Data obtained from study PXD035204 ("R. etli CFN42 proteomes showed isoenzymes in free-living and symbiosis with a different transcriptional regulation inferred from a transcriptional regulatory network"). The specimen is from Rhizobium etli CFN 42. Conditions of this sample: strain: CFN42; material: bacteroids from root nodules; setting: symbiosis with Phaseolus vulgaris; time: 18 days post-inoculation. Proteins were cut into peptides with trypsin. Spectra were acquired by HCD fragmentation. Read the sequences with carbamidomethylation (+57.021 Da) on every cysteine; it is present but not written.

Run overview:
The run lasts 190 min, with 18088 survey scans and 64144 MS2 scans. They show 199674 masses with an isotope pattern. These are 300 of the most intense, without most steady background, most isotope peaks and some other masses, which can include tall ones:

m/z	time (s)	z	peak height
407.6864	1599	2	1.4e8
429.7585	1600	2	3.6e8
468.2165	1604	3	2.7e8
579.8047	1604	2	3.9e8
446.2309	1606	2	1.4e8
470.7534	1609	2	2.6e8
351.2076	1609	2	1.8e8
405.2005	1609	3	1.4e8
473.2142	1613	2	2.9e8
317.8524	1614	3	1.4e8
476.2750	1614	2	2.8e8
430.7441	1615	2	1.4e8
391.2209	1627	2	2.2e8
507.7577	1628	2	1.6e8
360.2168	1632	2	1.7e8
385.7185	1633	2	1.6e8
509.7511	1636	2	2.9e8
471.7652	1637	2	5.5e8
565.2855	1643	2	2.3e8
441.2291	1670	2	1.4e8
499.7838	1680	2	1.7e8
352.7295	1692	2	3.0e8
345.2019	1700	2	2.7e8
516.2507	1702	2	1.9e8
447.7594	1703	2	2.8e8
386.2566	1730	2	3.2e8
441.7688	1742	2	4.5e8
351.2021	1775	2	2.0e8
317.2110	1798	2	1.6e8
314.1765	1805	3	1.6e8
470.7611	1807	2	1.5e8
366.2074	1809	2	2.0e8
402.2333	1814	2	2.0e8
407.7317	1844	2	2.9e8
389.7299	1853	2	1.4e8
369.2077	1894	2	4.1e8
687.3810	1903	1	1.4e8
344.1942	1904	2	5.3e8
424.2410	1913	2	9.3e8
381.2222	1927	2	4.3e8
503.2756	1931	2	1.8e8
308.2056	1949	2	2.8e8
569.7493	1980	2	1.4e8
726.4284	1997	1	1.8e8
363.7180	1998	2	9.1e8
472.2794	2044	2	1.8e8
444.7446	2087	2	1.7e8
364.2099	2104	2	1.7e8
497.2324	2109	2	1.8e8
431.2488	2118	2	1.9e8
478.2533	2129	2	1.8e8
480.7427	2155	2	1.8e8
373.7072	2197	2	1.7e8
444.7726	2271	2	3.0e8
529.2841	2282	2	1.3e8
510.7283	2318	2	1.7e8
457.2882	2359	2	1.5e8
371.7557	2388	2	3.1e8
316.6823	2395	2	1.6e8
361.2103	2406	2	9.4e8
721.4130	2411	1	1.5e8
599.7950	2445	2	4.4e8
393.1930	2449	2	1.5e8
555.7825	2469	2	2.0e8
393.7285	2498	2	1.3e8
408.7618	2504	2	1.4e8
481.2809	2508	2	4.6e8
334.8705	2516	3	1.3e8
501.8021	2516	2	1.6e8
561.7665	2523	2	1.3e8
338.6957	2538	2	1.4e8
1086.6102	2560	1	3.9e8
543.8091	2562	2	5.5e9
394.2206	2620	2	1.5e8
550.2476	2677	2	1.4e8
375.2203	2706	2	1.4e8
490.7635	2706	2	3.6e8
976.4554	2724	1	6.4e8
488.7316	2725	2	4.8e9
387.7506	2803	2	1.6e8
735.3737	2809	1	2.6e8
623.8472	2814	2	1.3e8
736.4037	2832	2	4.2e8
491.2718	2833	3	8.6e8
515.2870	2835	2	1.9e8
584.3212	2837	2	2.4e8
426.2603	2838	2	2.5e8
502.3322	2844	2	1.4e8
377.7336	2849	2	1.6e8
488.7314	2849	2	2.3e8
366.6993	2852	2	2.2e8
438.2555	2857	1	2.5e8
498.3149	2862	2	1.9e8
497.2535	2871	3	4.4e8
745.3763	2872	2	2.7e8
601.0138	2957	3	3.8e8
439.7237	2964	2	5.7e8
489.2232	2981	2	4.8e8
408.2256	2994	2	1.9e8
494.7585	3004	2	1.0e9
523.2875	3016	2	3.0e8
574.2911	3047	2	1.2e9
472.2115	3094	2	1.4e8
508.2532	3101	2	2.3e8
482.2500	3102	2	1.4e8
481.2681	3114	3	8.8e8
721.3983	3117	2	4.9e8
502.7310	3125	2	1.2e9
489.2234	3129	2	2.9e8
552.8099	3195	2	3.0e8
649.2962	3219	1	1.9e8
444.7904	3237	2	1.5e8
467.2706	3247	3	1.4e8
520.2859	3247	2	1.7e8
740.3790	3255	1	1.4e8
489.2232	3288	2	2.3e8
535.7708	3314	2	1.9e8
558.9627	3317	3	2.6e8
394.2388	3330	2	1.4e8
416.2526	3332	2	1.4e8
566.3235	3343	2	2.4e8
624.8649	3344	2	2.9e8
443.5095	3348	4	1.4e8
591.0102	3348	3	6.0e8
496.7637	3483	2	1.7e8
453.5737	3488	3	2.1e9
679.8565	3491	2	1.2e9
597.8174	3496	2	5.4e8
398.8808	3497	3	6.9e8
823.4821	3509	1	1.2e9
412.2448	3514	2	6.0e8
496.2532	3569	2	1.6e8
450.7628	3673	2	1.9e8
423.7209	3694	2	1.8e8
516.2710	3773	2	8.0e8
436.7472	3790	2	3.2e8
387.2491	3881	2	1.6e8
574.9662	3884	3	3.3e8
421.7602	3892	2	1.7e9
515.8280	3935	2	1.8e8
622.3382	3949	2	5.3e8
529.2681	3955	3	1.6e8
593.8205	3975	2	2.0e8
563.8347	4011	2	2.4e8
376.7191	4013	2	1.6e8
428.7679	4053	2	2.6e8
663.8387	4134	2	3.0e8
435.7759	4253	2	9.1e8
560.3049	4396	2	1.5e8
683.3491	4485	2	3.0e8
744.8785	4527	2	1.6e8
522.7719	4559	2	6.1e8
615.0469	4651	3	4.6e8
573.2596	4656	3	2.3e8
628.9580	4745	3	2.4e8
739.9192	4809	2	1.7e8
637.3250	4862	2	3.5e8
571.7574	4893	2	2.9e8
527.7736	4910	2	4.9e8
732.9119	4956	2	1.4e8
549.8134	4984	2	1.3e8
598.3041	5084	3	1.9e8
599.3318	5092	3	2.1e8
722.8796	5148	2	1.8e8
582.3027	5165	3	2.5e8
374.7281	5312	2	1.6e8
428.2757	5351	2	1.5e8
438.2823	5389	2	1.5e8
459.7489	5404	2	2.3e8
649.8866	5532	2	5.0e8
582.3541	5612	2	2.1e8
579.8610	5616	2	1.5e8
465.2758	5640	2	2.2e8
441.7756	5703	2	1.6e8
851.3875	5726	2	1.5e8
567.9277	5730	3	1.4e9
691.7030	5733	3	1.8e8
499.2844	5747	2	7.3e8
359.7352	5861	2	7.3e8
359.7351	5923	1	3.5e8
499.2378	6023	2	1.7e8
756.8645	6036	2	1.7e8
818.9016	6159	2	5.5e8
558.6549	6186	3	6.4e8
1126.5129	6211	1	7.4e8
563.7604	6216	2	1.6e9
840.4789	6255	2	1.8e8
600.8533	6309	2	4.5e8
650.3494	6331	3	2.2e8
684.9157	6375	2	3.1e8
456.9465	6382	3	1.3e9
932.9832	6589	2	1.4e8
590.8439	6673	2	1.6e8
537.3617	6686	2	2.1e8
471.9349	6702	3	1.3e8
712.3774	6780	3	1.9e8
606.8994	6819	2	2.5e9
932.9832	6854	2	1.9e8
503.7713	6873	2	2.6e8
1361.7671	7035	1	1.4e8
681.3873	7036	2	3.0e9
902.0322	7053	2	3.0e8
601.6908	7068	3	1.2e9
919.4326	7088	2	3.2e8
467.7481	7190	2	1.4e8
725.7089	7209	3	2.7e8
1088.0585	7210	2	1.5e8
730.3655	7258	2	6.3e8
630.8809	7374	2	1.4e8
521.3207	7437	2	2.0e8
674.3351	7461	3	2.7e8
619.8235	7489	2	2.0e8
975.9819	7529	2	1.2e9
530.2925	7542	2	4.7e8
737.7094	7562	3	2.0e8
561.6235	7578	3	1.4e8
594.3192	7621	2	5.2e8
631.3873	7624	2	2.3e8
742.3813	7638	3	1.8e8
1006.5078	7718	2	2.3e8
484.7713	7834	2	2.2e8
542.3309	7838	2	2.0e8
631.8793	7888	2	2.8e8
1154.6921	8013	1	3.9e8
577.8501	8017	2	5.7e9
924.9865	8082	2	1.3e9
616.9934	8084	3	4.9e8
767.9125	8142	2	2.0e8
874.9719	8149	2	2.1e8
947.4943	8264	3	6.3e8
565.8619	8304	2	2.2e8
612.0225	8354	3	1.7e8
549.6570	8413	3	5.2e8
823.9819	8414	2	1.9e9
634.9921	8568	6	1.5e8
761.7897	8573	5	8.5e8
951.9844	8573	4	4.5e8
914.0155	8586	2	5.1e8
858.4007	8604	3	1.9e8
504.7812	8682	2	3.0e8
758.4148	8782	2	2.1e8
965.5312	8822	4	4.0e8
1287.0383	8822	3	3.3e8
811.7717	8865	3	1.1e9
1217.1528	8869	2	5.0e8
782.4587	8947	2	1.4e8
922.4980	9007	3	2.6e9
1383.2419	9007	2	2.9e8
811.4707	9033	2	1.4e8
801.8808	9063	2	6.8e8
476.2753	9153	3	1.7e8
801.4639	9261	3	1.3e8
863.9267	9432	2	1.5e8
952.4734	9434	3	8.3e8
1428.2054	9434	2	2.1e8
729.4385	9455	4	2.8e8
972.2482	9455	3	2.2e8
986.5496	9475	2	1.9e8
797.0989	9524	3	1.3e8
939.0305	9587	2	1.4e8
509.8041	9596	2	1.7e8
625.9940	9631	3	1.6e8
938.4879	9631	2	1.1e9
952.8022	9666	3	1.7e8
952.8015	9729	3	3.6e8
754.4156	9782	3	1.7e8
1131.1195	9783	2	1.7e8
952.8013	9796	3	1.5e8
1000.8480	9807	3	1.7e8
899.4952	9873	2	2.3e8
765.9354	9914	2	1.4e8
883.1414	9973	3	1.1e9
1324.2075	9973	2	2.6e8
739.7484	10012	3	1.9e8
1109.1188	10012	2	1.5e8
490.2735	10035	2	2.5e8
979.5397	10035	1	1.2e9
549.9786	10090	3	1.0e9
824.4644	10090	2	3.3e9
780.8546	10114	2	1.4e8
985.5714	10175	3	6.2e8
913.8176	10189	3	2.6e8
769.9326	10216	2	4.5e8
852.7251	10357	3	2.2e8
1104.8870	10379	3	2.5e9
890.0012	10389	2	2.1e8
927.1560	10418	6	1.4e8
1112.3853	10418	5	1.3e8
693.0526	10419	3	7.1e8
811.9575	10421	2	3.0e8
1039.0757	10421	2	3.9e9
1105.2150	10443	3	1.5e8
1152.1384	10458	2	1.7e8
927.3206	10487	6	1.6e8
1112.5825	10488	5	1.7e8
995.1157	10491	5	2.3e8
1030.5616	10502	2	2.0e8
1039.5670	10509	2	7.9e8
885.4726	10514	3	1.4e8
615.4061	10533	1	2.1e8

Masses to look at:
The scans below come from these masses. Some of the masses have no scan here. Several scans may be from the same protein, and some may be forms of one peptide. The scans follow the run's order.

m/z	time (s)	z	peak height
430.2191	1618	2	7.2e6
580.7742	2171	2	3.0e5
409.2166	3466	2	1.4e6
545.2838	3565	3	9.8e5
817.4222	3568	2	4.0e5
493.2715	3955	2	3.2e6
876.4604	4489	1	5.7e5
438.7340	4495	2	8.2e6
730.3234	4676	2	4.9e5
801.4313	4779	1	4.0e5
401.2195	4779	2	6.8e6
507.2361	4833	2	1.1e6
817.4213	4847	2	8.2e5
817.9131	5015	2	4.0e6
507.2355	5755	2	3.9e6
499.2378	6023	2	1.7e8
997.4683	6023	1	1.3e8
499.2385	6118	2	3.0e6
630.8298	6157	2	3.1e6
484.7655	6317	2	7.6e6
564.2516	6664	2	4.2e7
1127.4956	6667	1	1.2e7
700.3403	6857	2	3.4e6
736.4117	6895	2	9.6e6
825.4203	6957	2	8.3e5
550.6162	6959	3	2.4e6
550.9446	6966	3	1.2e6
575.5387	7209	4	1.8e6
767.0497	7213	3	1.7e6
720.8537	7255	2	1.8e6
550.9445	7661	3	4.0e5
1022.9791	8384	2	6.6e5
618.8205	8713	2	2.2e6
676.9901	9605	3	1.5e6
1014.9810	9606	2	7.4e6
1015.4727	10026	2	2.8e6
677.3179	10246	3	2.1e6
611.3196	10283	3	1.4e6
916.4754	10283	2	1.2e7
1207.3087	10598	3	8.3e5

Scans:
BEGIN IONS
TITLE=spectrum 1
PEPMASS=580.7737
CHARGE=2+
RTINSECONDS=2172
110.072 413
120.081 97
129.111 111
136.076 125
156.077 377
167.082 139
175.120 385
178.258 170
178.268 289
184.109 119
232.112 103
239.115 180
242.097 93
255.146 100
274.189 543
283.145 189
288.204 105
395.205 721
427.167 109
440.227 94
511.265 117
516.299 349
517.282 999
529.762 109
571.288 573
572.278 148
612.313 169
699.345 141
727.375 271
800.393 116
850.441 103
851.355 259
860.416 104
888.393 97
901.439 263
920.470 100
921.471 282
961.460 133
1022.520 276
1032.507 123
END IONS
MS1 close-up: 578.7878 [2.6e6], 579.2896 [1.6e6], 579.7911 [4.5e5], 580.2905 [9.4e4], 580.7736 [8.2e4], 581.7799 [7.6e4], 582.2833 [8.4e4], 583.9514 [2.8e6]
Proposed sequence: QMTTSTAANVH
ID confidence: 0.99
What each peak is: 156.077 (y1), 255.146 (y2), 440.227 (y4), 511.265 (y5), 612.313 (y6), 699.345 (y7), 800.393 (y8), 901.439 (y9), 242.097 (b2-18), 888.393 (b9-18), 232.112 (a2), 110.072 (immonium H)

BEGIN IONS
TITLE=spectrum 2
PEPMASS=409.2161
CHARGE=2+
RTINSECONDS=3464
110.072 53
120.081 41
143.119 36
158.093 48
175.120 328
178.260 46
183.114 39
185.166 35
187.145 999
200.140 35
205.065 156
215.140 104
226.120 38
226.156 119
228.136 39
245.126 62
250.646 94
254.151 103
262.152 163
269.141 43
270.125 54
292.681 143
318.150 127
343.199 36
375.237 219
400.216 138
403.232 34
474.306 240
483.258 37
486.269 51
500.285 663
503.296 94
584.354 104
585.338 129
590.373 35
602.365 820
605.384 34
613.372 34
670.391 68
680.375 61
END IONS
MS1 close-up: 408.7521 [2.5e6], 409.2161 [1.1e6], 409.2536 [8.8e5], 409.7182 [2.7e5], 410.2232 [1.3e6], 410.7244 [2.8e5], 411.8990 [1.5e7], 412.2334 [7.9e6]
Proposed sequence: M[Oxidation]GLPIDR
ID confidence: 0.99
What each peak is: 175.120 (y1), 403.232 (y3), 500.285 (y4), 250.646 (y4(2+)), 613.372 (y5), 670.391 (y6), 205.065 (b2), 318.150 (b3), 158.093 (y1-17), 483.258 (y4-17), 254.151 (b3-64), 400.216 (precursor-18(2+))
Likely interfering peptide: TIQVLSR, 2+, precursor 408.75. Ions: 215.140 (b2), 262.152 (y2), 343.199 (b3), 375.237 (y3), 474.306 (y4), 602.365 (y5)

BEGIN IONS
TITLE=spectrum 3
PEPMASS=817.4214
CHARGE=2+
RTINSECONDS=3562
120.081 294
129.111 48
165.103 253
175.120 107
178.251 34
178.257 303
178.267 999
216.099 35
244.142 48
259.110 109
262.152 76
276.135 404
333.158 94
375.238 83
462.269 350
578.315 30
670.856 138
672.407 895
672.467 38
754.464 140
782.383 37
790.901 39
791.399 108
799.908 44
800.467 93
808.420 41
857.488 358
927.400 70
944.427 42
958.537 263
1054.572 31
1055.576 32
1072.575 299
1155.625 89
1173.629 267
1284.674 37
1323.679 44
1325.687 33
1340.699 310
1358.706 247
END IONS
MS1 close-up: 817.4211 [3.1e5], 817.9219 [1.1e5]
Proposed sequence: FQGQTNTGQPISLSR
ID confidence: 0.99
What each peak is: 175.120 (y1), 262.152 (y2), 375.238 (y3), 462.269 (y4), 672.407 (y6), 800.467 (y7), 857.488 (y8), 958.537 (y9), 1072.575 (y10), 1173.629 (y11), 1358.706 (y13), 276.135 (b2), 333.158 (b3), 244.142 (y2-18), 1054.572 (y10-18), 1155.625 (y11-18), 578.315 (y11-18(2+)), 1340.699 (y13-18), 670.856 (y13-18(2+)), 259.110 (b2-17), 944.427 (b9-18), 808.420 (precursor-18(2+)), 216.099 (TN internal), 120.081 (immonium F), 1055.576 (y10-18+i)

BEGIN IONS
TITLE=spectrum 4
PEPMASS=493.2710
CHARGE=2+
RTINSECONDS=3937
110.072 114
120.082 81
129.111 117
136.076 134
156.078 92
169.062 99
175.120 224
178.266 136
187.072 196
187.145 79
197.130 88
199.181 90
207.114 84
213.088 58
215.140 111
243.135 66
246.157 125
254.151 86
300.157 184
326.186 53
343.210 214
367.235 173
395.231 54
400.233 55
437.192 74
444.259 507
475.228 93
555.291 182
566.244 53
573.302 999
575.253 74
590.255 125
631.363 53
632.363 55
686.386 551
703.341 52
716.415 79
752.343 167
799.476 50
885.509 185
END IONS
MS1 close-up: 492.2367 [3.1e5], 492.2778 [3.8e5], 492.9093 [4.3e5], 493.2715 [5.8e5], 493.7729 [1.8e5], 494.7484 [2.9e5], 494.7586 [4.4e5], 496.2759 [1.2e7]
Proposed sequence: EGLIETPAR
ID confidence: 0.99
What each peak is: 175.120 (y1), 246.157 (y2), 343.210 (y3), 444.259 (y4), 573.302 (y5), 686.386 (y6), 799.476 (y7), 187.072 (b2), 300.157 (b3), 326.186 (y3-17), 555.291 (y5-18), 169.062 (b2-18), 395.231 (b4-18), 215.140 (IE-28 internal), 243.135 (IE internal)

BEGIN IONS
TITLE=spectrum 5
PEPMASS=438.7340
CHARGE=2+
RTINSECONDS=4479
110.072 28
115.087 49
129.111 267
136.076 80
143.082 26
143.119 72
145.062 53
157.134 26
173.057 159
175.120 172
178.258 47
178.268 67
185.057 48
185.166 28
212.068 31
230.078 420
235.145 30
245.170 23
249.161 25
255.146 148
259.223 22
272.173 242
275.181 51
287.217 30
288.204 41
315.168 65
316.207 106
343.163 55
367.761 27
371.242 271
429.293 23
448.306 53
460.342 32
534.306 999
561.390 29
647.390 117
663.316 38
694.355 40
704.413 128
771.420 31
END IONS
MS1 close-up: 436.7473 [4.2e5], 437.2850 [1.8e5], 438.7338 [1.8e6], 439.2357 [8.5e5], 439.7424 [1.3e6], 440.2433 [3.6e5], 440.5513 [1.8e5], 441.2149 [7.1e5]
Proposed sequence: DGGLYVPR
ID confidence: 0.99
What each peak is: 175.120 (y1), 272.173 (y2), 371.242 (y3), 534.306 (y4), 647.390 (y5), 704.413 (y6), 173.057 (b2), 230.078 (b3), 343.163 (b4), 255.146 (y2-17), 212.068 (b3-18), 145.062 (a2), 315.168 (a4), 136.076 (immonium Y)

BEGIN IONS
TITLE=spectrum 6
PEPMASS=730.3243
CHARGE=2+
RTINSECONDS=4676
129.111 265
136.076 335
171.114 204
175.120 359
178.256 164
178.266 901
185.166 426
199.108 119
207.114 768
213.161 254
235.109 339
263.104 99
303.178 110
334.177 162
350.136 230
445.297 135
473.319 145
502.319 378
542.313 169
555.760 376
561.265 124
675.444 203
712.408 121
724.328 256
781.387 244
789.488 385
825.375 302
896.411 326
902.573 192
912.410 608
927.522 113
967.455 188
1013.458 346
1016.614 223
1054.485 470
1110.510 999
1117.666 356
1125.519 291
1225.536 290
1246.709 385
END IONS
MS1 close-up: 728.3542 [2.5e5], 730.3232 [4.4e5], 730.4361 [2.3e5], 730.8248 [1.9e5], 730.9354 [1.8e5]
Proposed sequence: SFDPTSTYEEQR
ID confidence: 0.99
What each peak is: 175.120 (y1), 303.178 (y2), 561.265 (y4), 724.328 (y5), 825.375 (y6), 912.410 (y7), 1013.458 (y8), 1110.510 (y9), 555.760 (y9(2+)), 1225.536 (y10), 235.109 (b2), 350.136 (b3), 207.114 (a2), 171.114 (PT-28 internal), 199.108 (PT internal), 263.104 (FD internal), 136.076 (immonium Y)

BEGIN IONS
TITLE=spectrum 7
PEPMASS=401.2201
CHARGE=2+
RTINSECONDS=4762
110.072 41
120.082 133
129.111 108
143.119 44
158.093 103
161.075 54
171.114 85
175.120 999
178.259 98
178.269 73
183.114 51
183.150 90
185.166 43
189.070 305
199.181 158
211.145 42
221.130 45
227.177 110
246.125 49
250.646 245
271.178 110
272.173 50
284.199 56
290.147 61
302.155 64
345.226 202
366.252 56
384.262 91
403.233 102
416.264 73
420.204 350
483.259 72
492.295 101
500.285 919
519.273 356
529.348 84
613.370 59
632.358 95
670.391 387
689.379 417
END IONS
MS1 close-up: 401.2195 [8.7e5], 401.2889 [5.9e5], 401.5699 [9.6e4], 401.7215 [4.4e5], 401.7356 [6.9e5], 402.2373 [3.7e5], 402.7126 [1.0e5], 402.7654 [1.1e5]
Against scan 2, the neutral mass is about 15.99 Da lighter. Shared peaks include scan 2's y1, y3, y4, y4(2+), y5 and y6. Moved by the same mass: that scan's b2 to 189.070, b3 to 302.155.
Proposed sequence: MGLPIDR
ID confidence: 0.99
What each peak is: 175.120 (y1), 290.147 (y2), 403.233 (y3), 500.285 (y4), 250.646 (y4(2+)), 613.370 (y5), 670.391 (y6), 189.070 (b2), 302.155 (b3), 158.093 (y1-17), 483.259 (y4-17), 161.075 (a2), 183.150 (LP-28 internal), 211.145 (LP internal)
Likely interfering peptide: IGIVGMGR, 2+, precursor 401.74. Ions: 171.114 (b2), 284.199 (b3), 420.204 (y4), 519.273 (y5), 632.358 (y6), 689.379 (y7)

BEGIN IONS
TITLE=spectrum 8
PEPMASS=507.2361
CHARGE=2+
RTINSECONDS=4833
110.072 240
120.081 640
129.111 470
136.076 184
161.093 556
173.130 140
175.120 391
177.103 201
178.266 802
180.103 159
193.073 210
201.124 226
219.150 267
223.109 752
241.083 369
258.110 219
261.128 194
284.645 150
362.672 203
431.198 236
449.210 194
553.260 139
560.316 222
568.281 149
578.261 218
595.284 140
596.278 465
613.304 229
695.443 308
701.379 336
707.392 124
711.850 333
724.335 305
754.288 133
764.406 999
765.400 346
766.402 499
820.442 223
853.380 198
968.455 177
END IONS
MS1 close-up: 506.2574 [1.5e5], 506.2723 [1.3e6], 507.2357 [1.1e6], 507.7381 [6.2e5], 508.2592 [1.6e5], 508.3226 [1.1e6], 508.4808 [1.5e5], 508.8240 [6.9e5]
Proposed sequence: LM[Oxidation]STFQEAA
ID confidence: 0.99
What each peak is: 161.093 (y2), 261.128 (b2), 449.210 (b4), 596.278 (b5), 724.335 (b6), 853.380 (b7), 431.198 (b4-18), 568.281 (a5), 120.081 (immonium F)

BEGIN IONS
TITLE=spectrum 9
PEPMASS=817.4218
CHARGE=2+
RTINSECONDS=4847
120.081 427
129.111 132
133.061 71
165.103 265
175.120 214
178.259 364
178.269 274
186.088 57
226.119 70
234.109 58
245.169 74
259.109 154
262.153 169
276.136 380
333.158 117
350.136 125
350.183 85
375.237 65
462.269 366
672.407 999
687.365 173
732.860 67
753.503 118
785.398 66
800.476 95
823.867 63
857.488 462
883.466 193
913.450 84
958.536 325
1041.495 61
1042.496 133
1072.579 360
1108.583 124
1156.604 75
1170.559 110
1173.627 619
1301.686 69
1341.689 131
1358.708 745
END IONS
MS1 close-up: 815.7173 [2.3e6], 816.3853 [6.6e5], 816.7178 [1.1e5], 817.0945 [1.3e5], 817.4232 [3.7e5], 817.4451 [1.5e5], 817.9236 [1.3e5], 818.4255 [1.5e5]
The same precursor as scan 3, but 21 min later. The peaks in common include that scan's y3, y4, y6, y8, y9, y10, y11 and y13.
Proposed sequence: FQGQTNTGQPISLSR
ID confidence: 0.99
What each peak is: 175.120 (y1), 262.153 (y2), 375.237 (y3), 462.269 (y4), 672.407 (y6), 857.488 (y8), 958.536 (y9), 1072.579 (y10), 1173.627 (y11), 1301.686 (y12), 1358.708 (y13), 276.136 (b2), 333.158 (b3), 1156.604 (y11-17), 1341.689 (y13-17), 259.109 (b2-17), 186.088 (QG internal), 226.119 (QP internal), 120.081 (immonium F)

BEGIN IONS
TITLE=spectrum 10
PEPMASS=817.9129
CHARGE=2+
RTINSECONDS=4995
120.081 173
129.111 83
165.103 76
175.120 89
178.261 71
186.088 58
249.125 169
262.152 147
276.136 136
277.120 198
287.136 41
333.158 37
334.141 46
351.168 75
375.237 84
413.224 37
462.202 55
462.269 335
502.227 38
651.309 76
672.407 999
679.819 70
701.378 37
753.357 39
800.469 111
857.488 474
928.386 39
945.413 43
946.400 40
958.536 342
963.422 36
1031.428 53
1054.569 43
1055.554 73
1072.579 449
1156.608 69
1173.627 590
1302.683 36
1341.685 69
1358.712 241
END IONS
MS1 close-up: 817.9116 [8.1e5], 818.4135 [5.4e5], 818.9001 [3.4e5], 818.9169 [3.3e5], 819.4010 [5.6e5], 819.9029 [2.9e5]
Relative to scan 9, this peptide measures about 0.98 Da heavier. Shared peaks include that scan's y3, y4, y6, y8, y9, y10, y11 and y13. Moved by the same mass: scan 9's b2 to 277.120, b3 to 334.141.
Proposed sequence: FQ[Deamidated]GQTNTGQPISLSR
ID confidence: 0.98
What each peak is: 175.120 (y1), 262.152 (y2), 375.237 (y3), 462.269 (y4), 672.407 (y6), 800.469 (y7), 857.488 (y8), 958.536 (y9), 1072.579 (y10), 1173.627 (y11), 1358.712 (y13), 277.120 (b2), 334.141 (b3), 462.202 (b4), 963.422 (b9), 1054.569 (y10-18), 1055.554 (y10-17), 1156.608 (y11-17), 1341.685 (y13-17), 945.413 (b9-18), 946.400 (b9-17), 249.125 (a2), 186.088 (GQ internal), 287.136 (GQT internal), 120.081 (immonium F)

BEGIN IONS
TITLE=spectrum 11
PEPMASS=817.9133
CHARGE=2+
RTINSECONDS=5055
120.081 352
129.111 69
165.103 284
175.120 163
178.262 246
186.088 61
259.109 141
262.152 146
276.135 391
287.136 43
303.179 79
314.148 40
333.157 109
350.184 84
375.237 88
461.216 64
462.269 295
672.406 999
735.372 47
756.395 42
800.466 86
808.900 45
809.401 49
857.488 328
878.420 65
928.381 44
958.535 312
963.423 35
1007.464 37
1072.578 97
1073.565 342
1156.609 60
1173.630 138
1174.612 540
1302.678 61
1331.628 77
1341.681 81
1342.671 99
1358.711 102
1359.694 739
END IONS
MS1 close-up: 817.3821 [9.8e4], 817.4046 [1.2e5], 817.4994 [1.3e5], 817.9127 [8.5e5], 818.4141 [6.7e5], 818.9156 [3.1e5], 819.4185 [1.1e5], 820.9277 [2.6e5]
Same precursor as scan 10. A modification may sit on another residue here, which would move the fragments between the two sites. The peaks in common include that scan's y1, y2, y3, y4, y6, y7, y8 and y9.
Proposed sequence: FQGQTN[Deamidated]TGQPISLSR
ID confidence: 0.95
What each peak is: 175.120 (y1), 262.152 (y2), 375.237 (y3), 462.269 (y4), 672.406 (y6), 800.466 (y7), 857.488 (y8), 958.535 (y9), 1073.565 (y10), 1174.612 (y11), 1302.678 (y12), 1359.694 (y13), 276.135 (b2), 333.157 (b3), 461.216 (b4), 963.423 (b9), 1156.609 (y11-18), 1341.681 (y13-18), 1342.671 (y13-17), 735.372 (y14-18(2+)), 259.109 (b2-17), 809.401 (precursor-17(2+)), 186.088 (QG internal), 287.136 (GQT internal), 314.148 (QGQ internal), 120.081 (immonium F)

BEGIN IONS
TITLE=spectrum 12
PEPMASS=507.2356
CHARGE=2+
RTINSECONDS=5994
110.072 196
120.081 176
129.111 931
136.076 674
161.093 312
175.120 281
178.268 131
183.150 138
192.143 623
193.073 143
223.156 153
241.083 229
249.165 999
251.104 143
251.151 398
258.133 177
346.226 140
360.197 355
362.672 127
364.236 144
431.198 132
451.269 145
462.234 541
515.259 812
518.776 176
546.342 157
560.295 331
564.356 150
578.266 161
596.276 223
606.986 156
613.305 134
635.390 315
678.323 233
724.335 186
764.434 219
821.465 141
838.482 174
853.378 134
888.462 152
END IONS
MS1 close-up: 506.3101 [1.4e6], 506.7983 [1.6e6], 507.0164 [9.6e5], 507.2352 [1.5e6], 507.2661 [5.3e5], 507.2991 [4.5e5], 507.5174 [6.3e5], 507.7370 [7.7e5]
Same precursor as scan 8, but 19 min later. The peaks in common include scan 8's b5, b6, b7 and y2.
Proposed sequence: LM[Oxidation]STFQEAA
ID confidence: 0.55
What each peak is: 161.093 (y2), 596.276 (b5), 724.335 (b6), 853.378 (b7), 431.198 (b4-18), 578.266 (b5-18), 120.081 (immonium F)

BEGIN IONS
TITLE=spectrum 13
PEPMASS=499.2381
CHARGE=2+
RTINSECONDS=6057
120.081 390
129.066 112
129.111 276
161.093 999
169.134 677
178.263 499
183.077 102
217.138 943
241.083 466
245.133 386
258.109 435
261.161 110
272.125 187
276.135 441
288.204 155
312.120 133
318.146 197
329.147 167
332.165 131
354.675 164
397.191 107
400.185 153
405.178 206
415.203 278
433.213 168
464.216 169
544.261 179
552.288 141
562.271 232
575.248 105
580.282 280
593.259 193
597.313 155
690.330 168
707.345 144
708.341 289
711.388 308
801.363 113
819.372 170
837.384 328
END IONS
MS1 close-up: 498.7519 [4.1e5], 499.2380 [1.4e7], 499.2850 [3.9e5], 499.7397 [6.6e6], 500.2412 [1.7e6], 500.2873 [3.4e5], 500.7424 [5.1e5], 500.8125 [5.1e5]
Relative to scan 8, this peptide measures about 16.00 Da lighter. Recurring here: scan 8's y2. Shifted by that mass: scan 8's b2 to 245.133, b4 to 433.213, b5 to 580.282, b6 to 708.341, b7 to 837.384.
Proposed sequence: LMSTFQEAA
ID confidence: 0.99
What each peak is: 161.093 (y2), 245.133 (b2), 332.165 (b3), 433.213 (b4), 580.282 (b5), 708.341 (b6), 837.384 (b7), 272.125 (y3-18), 400.185 (y4-18), 415.203 (b4-18), 562.271 (b5-18), 690.330 (b6-18), 819.372 (b7-18), 217.138 (a2), 552.288 (a5), 258.109 (QE internal), 276.135 (FQ internal), 329.147 (QEA internal), 405.178 (FQE internal), 464.216 (STFQ internal), 120.081 (immonium F)

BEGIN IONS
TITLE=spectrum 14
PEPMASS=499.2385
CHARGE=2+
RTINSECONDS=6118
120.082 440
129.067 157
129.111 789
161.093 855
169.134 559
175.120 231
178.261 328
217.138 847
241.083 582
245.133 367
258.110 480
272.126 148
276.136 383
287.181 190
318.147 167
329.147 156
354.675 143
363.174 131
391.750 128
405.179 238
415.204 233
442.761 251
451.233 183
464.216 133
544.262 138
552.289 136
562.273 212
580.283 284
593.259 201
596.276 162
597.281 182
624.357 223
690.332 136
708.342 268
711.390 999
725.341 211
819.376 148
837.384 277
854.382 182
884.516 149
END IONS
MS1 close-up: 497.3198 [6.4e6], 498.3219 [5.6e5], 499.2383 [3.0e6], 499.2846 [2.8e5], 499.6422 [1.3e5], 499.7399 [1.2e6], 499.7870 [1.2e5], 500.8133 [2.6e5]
The same precursor as scan 13. The peaks in common include scan 13's b2, b5, b6, b7 and y2.
Proposed sequence: LMSTFQEAA
ID confidence: 0.98
What each peak is: 161.093 (y2), 245.133 (b2), 580.283 (b5), 708.342 (b6), 837.384 (b7), 272.126 (y3-18), 415.204 (b4-18), 562.273 (b5-18), 690.332 (b6-18), 819.376 (b7-18), 217.138 (a2), 552.289 (a5), 329.147 (QEA internal), 405.179 (FQE internal), 464.216 (STFQ internal), 120.082 (immonium F)

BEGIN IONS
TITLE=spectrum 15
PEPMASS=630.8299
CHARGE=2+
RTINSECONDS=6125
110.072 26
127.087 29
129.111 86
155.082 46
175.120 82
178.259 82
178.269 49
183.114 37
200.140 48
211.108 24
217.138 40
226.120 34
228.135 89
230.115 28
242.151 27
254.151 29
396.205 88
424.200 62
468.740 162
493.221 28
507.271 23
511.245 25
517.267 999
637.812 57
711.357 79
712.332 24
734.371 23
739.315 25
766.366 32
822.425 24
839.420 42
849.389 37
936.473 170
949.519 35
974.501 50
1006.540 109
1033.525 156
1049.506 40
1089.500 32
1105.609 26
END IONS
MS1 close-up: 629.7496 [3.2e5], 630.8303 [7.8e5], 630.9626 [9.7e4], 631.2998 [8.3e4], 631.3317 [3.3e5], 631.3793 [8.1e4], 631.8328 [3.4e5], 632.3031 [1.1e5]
Proposed sequence: LNPPQGFGFQR
ID confidence: 0.99
What each peak is: 175.120 (y1), 507.271 (y4), 711.357 (y6), 839.420 (y7), 936.473 (y8), 468.740 (y8(2+)), 1033.525 (y9), 517.267 (y9(2+)), 228.135 (b2), 211.108 (b2-17), 200.140 (a2), 226.120 (PQ internal)

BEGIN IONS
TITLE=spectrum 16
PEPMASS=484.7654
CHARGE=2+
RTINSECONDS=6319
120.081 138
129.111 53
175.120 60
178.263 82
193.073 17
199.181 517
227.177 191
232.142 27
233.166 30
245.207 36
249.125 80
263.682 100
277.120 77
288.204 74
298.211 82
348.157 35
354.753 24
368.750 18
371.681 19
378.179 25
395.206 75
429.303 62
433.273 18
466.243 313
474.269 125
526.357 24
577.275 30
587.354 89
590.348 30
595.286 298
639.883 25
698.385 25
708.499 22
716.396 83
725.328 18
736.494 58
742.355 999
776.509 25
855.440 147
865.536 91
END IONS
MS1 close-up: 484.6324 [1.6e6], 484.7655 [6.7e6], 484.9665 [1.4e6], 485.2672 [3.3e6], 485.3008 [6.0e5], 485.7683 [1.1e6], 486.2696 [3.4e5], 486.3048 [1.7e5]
Proposed sequence: LLFEAYGR
ID confidence: 0.99
What each peak is: 175.120 (y1), 232.142 (y2), 395.206 (y3), 466.243 (y4), 595.286 (y5), 742.355 (y6), 371.681 (y6(2+)), 855.440 (y7), 227.177 (b2), 378.179 (y3-17), 577.275 (y5-18), 725.328 (y6-17), 199.181 (a2), 249.125 (FE-28 internal), 277.120 (FE internal), 348.157 (FEA internal), 120.081 (immonium F)

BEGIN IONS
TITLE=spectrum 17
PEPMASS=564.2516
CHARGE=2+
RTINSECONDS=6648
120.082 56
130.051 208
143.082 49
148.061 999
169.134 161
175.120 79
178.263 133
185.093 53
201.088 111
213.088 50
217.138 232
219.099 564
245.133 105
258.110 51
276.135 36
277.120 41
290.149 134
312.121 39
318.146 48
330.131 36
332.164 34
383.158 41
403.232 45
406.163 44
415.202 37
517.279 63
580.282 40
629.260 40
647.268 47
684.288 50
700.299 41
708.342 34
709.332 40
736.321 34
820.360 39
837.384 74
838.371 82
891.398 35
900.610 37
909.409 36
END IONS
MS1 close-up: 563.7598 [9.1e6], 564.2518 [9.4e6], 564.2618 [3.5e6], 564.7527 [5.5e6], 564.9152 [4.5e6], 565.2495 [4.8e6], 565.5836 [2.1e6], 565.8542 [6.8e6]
Against scan 14, this peptide measures about 130.03 Da heavier. The peaks in common include scan 14's b2 and b5. Shifted by that mass: scan 14's b6 to 838.371 (b7 here).
Proposed sequence: LMSTFQ[Deamidated]EAAE
ID confidence: 0.90
What each peak is: 148.061 (y1), 219.099 (y2), 245.133 (b2), 332.164 (b3), 580.282 (b5), 709.332 (b6), 838.371 (b7), 909.409 (b8), 130.051 (y1-18), 201.088 (y2-18), 415.202 (b4-18), 820.360 (b7-18), 891.398 (b8-18), 217.138 (a2), 143.082 (AA internal), 277.120 (FQ[Deamidated] internal), 312.121 (Q[Deamidated]EA-18 internal), 330.131 (Q[Deamidated]EA internal), 406.163 (FQ[Deamidated]E internal), 120.082 (immonium F)

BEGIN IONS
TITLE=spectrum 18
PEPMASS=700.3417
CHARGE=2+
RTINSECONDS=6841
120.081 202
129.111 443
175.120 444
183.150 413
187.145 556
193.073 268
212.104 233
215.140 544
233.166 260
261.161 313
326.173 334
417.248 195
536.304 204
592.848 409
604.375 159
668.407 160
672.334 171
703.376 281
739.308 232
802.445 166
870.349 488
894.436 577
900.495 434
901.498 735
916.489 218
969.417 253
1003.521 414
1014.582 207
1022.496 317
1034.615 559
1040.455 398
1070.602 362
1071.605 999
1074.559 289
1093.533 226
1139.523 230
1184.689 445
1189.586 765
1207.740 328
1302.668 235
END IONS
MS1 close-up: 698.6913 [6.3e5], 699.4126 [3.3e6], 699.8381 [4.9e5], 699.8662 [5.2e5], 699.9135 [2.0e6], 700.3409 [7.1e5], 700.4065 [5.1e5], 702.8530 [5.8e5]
Proposed sequence: FLVAVMSSETCR
ID confidence: 0.99
What each peak is: 175.120 (y1), 739.308 (y6), 870.349 (y7), 969.417 (y8), 1040.455 (y9), 1139.523 (y10), 261.161 (b2), 233.166 (a2), 120.081 (immonium F)

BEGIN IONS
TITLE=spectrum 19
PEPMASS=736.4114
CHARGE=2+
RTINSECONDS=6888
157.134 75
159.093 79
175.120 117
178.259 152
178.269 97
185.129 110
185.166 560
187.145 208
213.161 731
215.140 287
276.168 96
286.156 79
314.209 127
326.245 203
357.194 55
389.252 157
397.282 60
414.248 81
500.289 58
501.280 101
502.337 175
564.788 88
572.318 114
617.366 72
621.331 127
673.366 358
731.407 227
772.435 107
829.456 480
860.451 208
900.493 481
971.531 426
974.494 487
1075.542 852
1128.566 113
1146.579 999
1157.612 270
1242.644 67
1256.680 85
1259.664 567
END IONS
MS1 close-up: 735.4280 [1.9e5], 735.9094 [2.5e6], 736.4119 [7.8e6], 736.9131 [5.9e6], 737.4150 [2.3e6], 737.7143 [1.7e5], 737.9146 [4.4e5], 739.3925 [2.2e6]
Proposed sequence: LVIATNENDILTR
ID confidence: 0.99
What each peak is: 175.120 (y1), 276.168 (y2), 389.252 (y3), 502.337 (y4), 617.366 (y5), 731.407 (y6), 860.451 (y7), 974.494 (y8), 1075.542 (y9), 1146.579 (y10), 1259.664 (y11), 213.161 (b2), 326.245 (b3), 397.282 (b4), 1128.566 (y10-18), 564.788 (y10-18(2+)), 1242.644 (y11-17), 621.331 (y11-18(2+)), 185.166 (a2), 157.134 (IA-28 internal), 185.129 (IA internal)
Likely interfering peptide: TIVWAAGVTASPAAR, 2+, precursor 735.91. Ions: 215.140 (b2), 314.209 (b3), 414.248 (y4), 500.289 (b4), 501.280 (y5), 572.318 (y6), 673.366 (y7), 772.435 (y8), 829.456 (y9), 900.493 (y10), 971.531 (y11), 1157.612 (y12), 1256.680 (y13)

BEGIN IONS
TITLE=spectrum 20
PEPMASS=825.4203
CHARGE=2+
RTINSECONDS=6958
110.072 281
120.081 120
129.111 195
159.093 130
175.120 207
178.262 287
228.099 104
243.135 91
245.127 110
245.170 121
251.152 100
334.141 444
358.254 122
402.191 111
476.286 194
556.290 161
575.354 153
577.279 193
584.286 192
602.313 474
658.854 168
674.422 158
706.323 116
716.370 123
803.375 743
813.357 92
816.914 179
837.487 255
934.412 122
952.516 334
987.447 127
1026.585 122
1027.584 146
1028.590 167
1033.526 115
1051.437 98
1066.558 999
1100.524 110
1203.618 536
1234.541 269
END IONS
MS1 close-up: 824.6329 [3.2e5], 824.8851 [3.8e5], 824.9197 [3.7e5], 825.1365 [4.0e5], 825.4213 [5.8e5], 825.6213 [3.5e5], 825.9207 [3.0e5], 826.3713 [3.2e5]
Proposed sequence: FADLHNDYVVSLTR
ID confidence: 0.99
What each peak is: 175.120 (y1), 476.286 (y4), 575.354 (y5), 674.422 (y6), 837.487 (y7), 952.516 (y8), 1066.558 (y9), 1203.618 (y10), 602.313 (y10(2+)), 658.854 (y11(2+)), 716.370 (y12(2+)), 334.141 (b3), 584.286 (b5), 813.357 (b7), 556.290 (a5), 816.914 (precursor-17(2+)), 251.152 (LH internal), 110.072 (immonium H), 120.081 (immonium F)

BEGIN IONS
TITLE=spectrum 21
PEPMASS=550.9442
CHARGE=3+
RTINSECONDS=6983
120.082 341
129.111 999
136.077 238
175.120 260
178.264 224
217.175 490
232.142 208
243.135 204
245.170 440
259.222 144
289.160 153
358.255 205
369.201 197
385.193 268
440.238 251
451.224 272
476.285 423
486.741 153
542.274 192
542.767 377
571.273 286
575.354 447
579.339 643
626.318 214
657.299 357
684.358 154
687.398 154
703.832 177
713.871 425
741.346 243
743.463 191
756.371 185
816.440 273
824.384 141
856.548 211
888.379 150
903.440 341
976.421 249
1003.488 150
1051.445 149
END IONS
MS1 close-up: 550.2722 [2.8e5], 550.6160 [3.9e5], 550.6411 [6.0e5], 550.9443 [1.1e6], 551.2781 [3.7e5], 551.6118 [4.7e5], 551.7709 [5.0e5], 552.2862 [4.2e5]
Compared with scan 20, the neutral mass is about 0.98 Da heavier. Recurring here: that scan's y1, y4 and y5.
Proposed sequence: FADLHN[Deamidated]DYVVSLTR
ID confidence: 0.60
What each peak is: 175.120 (y1), 476.285 (y4), 575.354 (y5), 120.082 (immonium F), 136.077 (immonium Y)

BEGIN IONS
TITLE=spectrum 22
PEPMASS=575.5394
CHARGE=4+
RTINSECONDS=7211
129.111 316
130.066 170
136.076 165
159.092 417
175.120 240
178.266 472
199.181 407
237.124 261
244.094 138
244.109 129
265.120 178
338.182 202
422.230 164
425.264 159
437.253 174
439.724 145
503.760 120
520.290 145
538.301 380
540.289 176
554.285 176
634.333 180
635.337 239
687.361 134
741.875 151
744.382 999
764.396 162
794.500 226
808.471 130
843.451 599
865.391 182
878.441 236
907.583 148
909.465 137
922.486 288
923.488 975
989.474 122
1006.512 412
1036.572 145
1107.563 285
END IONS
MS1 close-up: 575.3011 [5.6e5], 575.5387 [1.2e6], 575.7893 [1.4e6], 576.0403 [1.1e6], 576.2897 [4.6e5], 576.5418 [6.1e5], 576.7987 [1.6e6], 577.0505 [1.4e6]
Proposed sequence: VTHVTPENAGWTYVGFDLHR
ID confidence: 0.99
What each peak is: 175.120 (y1), 425.264 (y3), 540.289 (y4), 687.361 (y5), 744.382 (y6), 843.451 (y7), 422.230 (y7(2+)), 1107.563 (y9), 554.285 (y9(2+)), 338.182 (b3), 437.253 (b4), 538.301 (b5), 764.396 (b7), 878.441 (b8), 439.724 (b8(2+)), 520.290 (b5-18), 989.474 (b10-17), 237.124 (TY-28 internal), 244.094 (EN internal), 244.109 (GW internal), 265.120 (TY internal), 136.076 (immonium Y), 159.092 (immonium W)

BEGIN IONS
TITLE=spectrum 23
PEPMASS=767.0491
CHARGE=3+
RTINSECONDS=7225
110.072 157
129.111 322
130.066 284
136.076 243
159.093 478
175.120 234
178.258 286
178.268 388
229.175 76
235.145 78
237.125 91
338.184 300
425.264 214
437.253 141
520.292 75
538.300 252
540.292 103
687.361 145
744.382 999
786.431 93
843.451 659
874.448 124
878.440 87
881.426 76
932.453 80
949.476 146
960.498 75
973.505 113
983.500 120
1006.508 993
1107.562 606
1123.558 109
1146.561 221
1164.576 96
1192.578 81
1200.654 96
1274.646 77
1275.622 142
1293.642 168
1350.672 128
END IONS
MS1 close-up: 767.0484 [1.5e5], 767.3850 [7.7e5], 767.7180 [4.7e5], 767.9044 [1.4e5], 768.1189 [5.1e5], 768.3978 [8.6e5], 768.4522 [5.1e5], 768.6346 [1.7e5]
The same neutral mass as scan 22, at another charge and at about the same time. Recurring here: that scan's b8, y1, y3, y4, y5, y6, y7 and y9.
Proposed sequence: VTHVTPENAGWTYVGFDLHR
ID confidence: 0.99
What each peak is: 175.120 (y1), 425.264 (y3), 540.292 (y4), 687.361 (y5), 744.382 (y6), 843.451 (y7), 1107.562 (y9), 1350.672 (y11), 881.426 (y15(2+)), 338.184 (b3), 437.253 (b4), 538.300 (b5), 878.440 (b8), 949.476 (b9), 1006.508 (b10), 1192.578 (b11), 520.292 (b5-18), 932.453 (b9-17), 1275.622 (b12-18), 110.072 (immonium H), 136.076 (immonium Y), 159.093 (immonium W)

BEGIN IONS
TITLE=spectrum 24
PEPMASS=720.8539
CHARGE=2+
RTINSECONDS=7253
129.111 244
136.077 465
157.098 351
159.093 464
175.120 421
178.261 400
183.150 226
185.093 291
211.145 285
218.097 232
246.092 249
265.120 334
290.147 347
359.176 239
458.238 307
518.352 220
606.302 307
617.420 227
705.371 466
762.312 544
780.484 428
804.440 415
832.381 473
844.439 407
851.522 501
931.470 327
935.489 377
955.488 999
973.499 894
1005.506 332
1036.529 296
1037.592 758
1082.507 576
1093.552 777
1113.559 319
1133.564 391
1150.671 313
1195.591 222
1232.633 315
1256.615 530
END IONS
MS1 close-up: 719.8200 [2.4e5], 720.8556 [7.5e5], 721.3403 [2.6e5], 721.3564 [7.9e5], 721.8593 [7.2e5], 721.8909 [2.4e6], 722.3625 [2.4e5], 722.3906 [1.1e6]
Proposed sequence: SPYGTMVVWSTGR
ID confidence: 0.99
What each peak is: 175.120 (y1), 606.302 (y5), 705.371 (y6), 804.440 (y7), 935.489 (y8), 1036.529 (y9), 1093.552 (y10), 1256.615 (y11), 185.093 (b2), 157.098 (a2), 136.077 (immonium Y), 159.093 (immonium W)

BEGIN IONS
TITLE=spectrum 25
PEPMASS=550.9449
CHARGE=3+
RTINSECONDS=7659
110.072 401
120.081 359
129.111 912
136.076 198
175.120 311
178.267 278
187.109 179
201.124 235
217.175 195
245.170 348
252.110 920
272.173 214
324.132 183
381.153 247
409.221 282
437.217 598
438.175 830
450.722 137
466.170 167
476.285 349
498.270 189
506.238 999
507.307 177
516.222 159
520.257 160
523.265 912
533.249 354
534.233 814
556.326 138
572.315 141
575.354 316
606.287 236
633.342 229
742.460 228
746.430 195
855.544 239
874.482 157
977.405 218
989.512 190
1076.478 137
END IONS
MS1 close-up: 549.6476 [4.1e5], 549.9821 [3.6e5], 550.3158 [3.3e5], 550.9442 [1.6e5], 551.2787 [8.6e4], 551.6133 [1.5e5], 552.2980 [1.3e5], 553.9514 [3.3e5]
Proposed sequence: FADLHN[Deamidated]DYVVSLTR
ID confidence: 0.50
What each peak is: 175.120 (y1), 476.285 (y4), 575.354 (y5), 977.405 (b8), 1076.478 (b9), 110.072 (immonium H), 120.081 (immonium F), 136.076 (immonium Y)

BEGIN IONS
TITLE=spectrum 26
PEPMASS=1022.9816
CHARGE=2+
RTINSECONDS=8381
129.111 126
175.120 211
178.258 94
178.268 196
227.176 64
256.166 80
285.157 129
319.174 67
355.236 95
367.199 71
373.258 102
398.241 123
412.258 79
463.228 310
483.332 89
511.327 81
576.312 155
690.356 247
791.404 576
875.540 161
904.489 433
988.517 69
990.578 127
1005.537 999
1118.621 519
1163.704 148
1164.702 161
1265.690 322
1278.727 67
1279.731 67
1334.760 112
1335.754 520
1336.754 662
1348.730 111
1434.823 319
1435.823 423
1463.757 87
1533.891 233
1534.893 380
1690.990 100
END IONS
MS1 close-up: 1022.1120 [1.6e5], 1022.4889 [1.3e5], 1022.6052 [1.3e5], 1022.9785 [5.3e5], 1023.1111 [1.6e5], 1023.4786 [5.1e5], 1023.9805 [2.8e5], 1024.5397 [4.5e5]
Proposed sequence: VNGSCDM[Oxidation]FLTLTNLGSGSR
ID confidence: 0.99
What each peak is: 175.120 (y1), 319.174 (y3), 463.228 (y5), 576.312 (y6), 690.356 (y7), 791.404 (y8), 904.489 (y9), 1005.537 (y10), 1118.621 (y11), 1265.690 (y12), 988.517 (y10-17), 1348.730 (y13-64), 1463.757 (y14-64), 285.157 (NLG internal)

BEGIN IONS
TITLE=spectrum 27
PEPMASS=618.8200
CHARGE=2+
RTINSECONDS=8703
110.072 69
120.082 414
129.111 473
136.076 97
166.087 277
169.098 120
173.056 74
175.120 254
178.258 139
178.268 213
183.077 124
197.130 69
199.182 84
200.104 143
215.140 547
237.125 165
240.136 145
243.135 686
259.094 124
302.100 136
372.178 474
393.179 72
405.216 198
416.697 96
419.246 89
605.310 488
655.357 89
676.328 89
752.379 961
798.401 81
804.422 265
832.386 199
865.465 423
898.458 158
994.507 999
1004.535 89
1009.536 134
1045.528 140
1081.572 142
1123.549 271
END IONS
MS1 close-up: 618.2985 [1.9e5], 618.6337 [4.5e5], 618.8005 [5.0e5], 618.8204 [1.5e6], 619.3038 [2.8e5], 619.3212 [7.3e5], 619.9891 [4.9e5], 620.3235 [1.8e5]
Proposed sequence: IEEIFGEMLR
ID confidence: 0.99
What each peak is: 175.120 (y1), 419.246 (y3), 605.310 (y5), 752.379 (y6), 865.465 (y7), 994.507 (y8), 1123.549 (y9), 243.135 (b2), 372.178 (b3), 215.140 (a2), 259.094 (EE internal), 120.082 (immonium F)

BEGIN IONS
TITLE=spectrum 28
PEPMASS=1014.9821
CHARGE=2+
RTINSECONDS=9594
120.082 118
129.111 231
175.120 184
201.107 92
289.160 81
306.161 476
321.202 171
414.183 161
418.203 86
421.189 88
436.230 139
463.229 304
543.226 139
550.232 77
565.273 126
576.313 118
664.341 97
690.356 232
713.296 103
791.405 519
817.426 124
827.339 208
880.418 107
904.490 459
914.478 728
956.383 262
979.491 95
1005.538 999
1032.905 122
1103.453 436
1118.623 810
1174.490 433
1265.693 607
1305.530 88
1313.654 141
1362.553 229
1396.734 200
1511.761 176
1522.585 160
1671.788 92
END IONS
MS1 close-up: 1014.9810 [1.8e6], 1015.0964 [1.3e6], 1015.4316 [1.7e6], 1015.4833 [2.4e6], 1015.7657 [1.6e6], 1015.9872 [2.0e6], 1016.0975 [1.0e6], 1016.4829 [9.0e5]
Compared with scan 26, the neutral mass is about 16.00 Da lighter. The peaks in common include scan 26's y5, y6, y7, y8, y9, y10, y11 and y12.
Proposed sequence: VNGSCDMFLTLTNLGSGSR
ID confidence: 0.99
What each peak is: 175.120 (y1), 463.229 (y5), 576.313 (y6), 690.356 (y7), 791.405 (y8), 904.490 (y9), 1005.538 (y10), 1118.623 (y11), 1265.693 (y12), 1396.734 (y13), 1511.761 (y14), 1671.788 (y15), 120.082 (immonium F)

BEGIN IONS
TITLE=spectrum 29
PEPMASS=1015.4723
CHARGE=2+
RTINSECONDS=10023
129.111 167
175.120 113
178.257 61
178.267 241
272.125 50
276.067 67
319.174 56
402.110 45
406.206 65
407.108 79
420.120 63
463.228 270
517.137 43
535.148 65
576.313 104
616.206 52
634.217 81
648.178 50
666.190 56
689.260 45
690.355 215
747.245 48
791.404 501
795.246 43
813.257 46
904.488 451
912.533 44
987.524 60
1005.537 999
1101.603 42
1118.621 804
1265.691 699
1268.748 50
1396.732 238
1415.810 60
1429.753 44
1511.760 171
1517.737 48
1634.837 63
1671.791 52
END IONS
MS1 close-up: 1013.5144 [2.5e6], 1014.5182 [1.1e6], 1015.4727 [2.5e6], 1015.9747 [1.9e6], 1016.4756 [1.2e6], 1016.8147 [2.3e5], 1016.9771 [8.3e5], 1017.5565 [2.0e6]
Against scan 28, the neutral mass is about 0.98 Da heavier. The peaks in common include that scan's y8, y9, y10, y11, y12, y13, y14 and y15.
Proposed sequence: VN[Deamidated]GSCDMFLTLTNLGSGSR
ID confidence: 0.98
What each peak is: 175.120 (y1), 319.174 (y3), 406.206 (y4), 463.228 (y5), 576.313 (y6), 690.355 (y7), 791.404 (y8), 904.488 (y9), 1005.537 (y10), 1118.621 (y11), 1265.691 (y12), 1396.732 (y13), 1511.760 (y14), 1671.791 (y15), 272.125 (b3), 634.217 (b6), 987.524 (y10-18), 1101.603 (y11-17), 616.206 (b6-18), 747.245 (b7-18), 276.067 (CD internal), 407.108 (CDM internal), 420.120 (N[Deamidated]GSC internal)

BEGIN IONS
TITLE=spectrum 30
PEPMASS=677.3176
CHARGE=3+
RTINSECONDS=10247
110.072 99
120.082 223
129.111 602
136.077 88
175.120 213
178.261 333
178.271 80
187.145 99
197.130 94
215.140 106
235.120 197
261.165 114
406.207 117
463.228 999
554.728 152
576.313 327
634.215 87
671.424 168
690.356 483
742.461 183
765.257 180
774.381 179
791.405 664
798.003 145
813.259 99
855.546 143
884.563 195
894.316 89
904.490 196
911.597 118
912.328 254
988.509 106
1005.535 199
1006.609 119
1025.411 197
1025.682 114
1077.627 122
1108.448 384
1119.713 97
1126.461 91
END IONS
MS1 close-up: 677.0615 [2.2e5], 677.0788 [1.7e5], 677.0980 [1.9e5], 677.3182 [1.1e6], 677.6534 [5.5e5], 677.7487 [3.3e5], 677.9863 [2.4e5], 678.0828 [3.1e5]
Same neutral mass as scan 29, in a different charge state, but 4 min later. Shared peaks include that scan's y1, y4, y5, y6, y7, y8, y9 and y10.
Proposed sequence: VN[Deamidated]GSCDMFLTLTNLGSGSR
ID confidence: 0.95
What each peak is: 175.120 (y1), 406.207 (y4), 463.228 (y5), 576.313 (y6), 690.356 (y7), 791.405 (y8), 904.490 (y9), 1005.535 (y10), 634.215 (b6), 765.257 (b7), 912.328 (b8), 1025.411 (b9), 1126.461 (b10), 774.381 (y8-17), 988.509 (y10-17), 894.316 (b8-18), 1108.448 (b10-18), 187.145 (LT-28 internal), 197.130 (LT-18 internal), 215.140 (LT internal), 120.082 (immonium F)

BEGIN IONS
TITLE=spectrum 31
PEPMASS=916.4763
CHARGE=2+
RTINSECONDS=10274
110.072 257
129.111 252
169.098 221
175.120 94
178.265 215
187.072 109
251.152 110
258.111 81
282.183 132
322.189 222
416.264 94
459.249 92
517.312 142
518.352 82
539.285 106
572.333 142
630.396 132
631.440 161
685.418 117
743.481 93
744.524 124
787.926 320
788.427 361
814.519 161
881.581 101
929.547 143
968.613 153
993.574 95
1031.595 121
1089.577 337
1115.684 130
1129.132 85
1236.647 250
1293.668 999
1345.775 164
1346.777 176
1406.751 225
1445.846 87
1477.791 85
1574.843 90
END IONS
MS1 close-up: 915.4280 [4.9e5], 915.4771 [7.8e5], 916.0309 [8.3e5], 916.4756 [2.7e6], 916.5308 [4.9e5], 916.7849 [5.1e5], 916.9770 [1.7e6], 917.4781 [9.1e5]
Proposed sequence: GEAPALGFCDALLTGLAR
ID confidence: 0.99
What each peak is: 175.120 (y1), 416.264 (y4), 517.312 (y5), 630.396 (y6), 743.481 (y7), 814.519 (y8), 929.547 (y9), 1089.577 (y10), 1236.647 (y11), 1293.668 (y12), 1406.751 (y13), 1477.791 (y14), 1574.843 (y15), 787.926 (y15(2+)), 187.072 (b2), 258.111 (b3), 539.285 (b6), 169.098 (AP internal), 282.183 (PAL internal), 788.427 (y15(2+)+i)

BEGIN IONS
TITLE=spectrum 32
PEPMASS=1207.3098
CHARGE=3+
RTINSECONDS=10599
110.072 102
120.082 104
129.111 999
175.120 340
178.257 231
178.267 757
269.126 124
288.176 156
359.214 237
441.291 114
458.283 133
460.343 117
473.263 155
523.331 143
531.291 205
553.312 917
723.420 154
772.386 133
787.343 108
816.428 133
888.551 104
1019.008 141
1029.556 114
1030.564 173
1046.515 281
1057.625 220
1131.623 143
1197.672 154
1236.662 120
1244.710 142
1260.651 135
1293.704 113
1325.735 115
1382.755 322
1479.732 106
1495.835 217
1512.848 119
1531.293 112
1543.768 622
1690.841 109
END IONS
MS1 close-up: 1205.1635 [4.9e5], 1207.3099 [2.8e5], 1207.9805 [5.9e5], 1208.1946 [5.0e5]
Proposed sequence: unidentified

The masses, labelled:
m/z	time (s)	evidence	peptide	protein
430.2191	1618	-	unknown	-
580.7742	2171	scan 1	QMTTSTAANVH	thrC
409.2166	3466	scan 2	M[Oxidation]GLPIDR	thrC
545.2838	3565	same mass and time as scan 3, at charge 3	FQGQTNTGQPISLSR	omp4
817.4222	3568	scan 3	FQGQTNTGQPISLSR	omp4
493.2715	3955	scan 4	EGLIETPAR	folE
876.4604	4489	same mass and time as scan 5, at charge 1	DGGLYVPR	thrC
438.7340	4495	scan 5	DGGLYVPR	thrC
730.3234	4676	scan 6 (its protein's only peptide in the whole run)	SFDPTSTYEEQR	Hypothetical conserved protein (Q2JYJ9) (rests on one peptide)
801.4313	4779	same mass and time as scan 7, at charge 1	MGLPIDR	thrC
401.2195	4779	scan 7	MGLPIDR	thrC
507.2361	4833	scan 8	LM[Oxidation]STFQEAA	Hypothetical conserved protein (Q2K2M2)
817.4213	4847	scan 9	FQGQTNTGQPISLSR	omp4
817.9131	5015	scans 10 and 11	FQ[Deamidated]GQTNTGQPISLSR	omp4
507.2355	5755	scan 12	LM[Oxidation]STFQEAA (uncertain)	Hypothetical conserved protein (Q2K2M2), if the peptide is right
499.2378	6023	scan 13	LMSTFQEAA	Hypothetical conserved protein (Q2K2M2)
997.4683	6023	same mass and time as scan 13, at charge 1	LMSTFQEAA	Hypothetical conserved protein (Q2K2M2)
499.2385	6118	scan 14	LMSTFQEAA	Hypothetical conserved protein (Q2K2M2)
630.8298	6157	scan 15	LNPPQGFGFQR	iolB
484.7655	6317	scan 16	LLFEAYGR	thrC
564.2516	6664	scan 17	LMSTFQ[Deamidated]EAAE	Hypothetical conserved protein (Q2K2M2)
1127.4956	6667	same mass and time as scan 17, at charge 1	LMSTFQ[Deamidated]EAAE	Hypothetical conserved protein (Q2K2M2)
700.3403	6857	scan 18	FLVAVMSSETCR	Uncharacterized protein (A0AAN1BK64)
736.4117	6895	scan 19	LVIATNENDILTR	thrC
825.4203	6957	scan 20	FADLHNDYVVSLTR	Uncharacterized protein (A0AAN1BK64)
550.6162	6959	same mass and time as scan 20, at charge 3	FADLHNDYVVSLTR	Uncharacterized protein (A0AAN1BK64)
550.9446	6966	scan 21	FADLHN[Deamidated]DYVVSLTR (uncertain)	Uncharacterized protein (A0AAN1BK64), if the peptide is right
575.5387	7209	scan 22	VTHVTPENAGWTYVGFDLHR	iolB
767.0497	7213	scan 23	VTHVTPENAGWTYVGFDLHR	iolB
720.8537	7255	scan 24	SPYGTMVVWSTGR	Uncharacterized protein (A0AAN1BK64)
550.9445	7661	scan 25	FADLHN[Deamidated]DYVVSLTR (only a guess)	Uncharacterized protein (A0AAN1BK64), if the peptide is right
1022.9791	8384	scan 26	VNGSCDM[Oxidation]FLTLTNLGSGSR	omp4
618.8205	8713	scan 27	IEEIFGEMLR	Uncharacterized protein (A0AAN1BK64)
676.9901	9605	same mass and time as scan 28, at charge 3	VNGSCDMFLTLTNLGSGSR	omp4
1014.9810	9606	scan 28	VNGSCDMFLTLTNLGSGSR	omp4
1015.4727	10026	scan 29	VN[Deamidated]GSCDMFLTLTNLGSGSR	omp4
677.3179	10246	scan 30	VN[Deamidated]GSCDMFLTLTNLGSGSR	omp4
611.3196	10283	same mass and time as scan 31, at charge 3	GEAPALGFCDALLTGLAR	thrC
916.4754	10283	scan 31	GEAPALGFCDALLTGLAR	thrC
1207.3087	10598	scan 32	unknown	-

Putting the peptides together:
- Scans 1, 2, 5, 7, 16, 19 and 31: 6 peptides of Threonine synthase (thrC, Q2KBJ6). These scans cover residues 11-36, 179-189, 272-291 and 322-329 of its 474 residues.
- Scans 3, 9, 10, 11, 26, 28, 29 and 30: 2 peptides of Outer membrane lipoprotein omp19 (omp4, Q2K3E7). These scans cover residues 95-113 and 157-171 of its 171 residues.
- Scans 8, 13, 14 and 17: 2 peptides of Hypothetical conserved protein (RHE_PA00136, Q2K2M2). These scans cover residues 141-150 of its 150 residues. Scan 12 may belong here too.
- Scans 15, 22 and 23: 2 peptides of Myo-inositol catabolism protein (iolB, Q2KAJ1). These scans cover residues 15-34 and 191-201 of its 265 residues.
- Scans 18, 20, 24 and 27: 4 peptides of Uncharacterized protein (NXC12_PC00129, A0AAN1BK64). These scans cover residues 73-86, 133-144 and 161-183 of its 195 residues. Scans 21 and 25 may belong here too.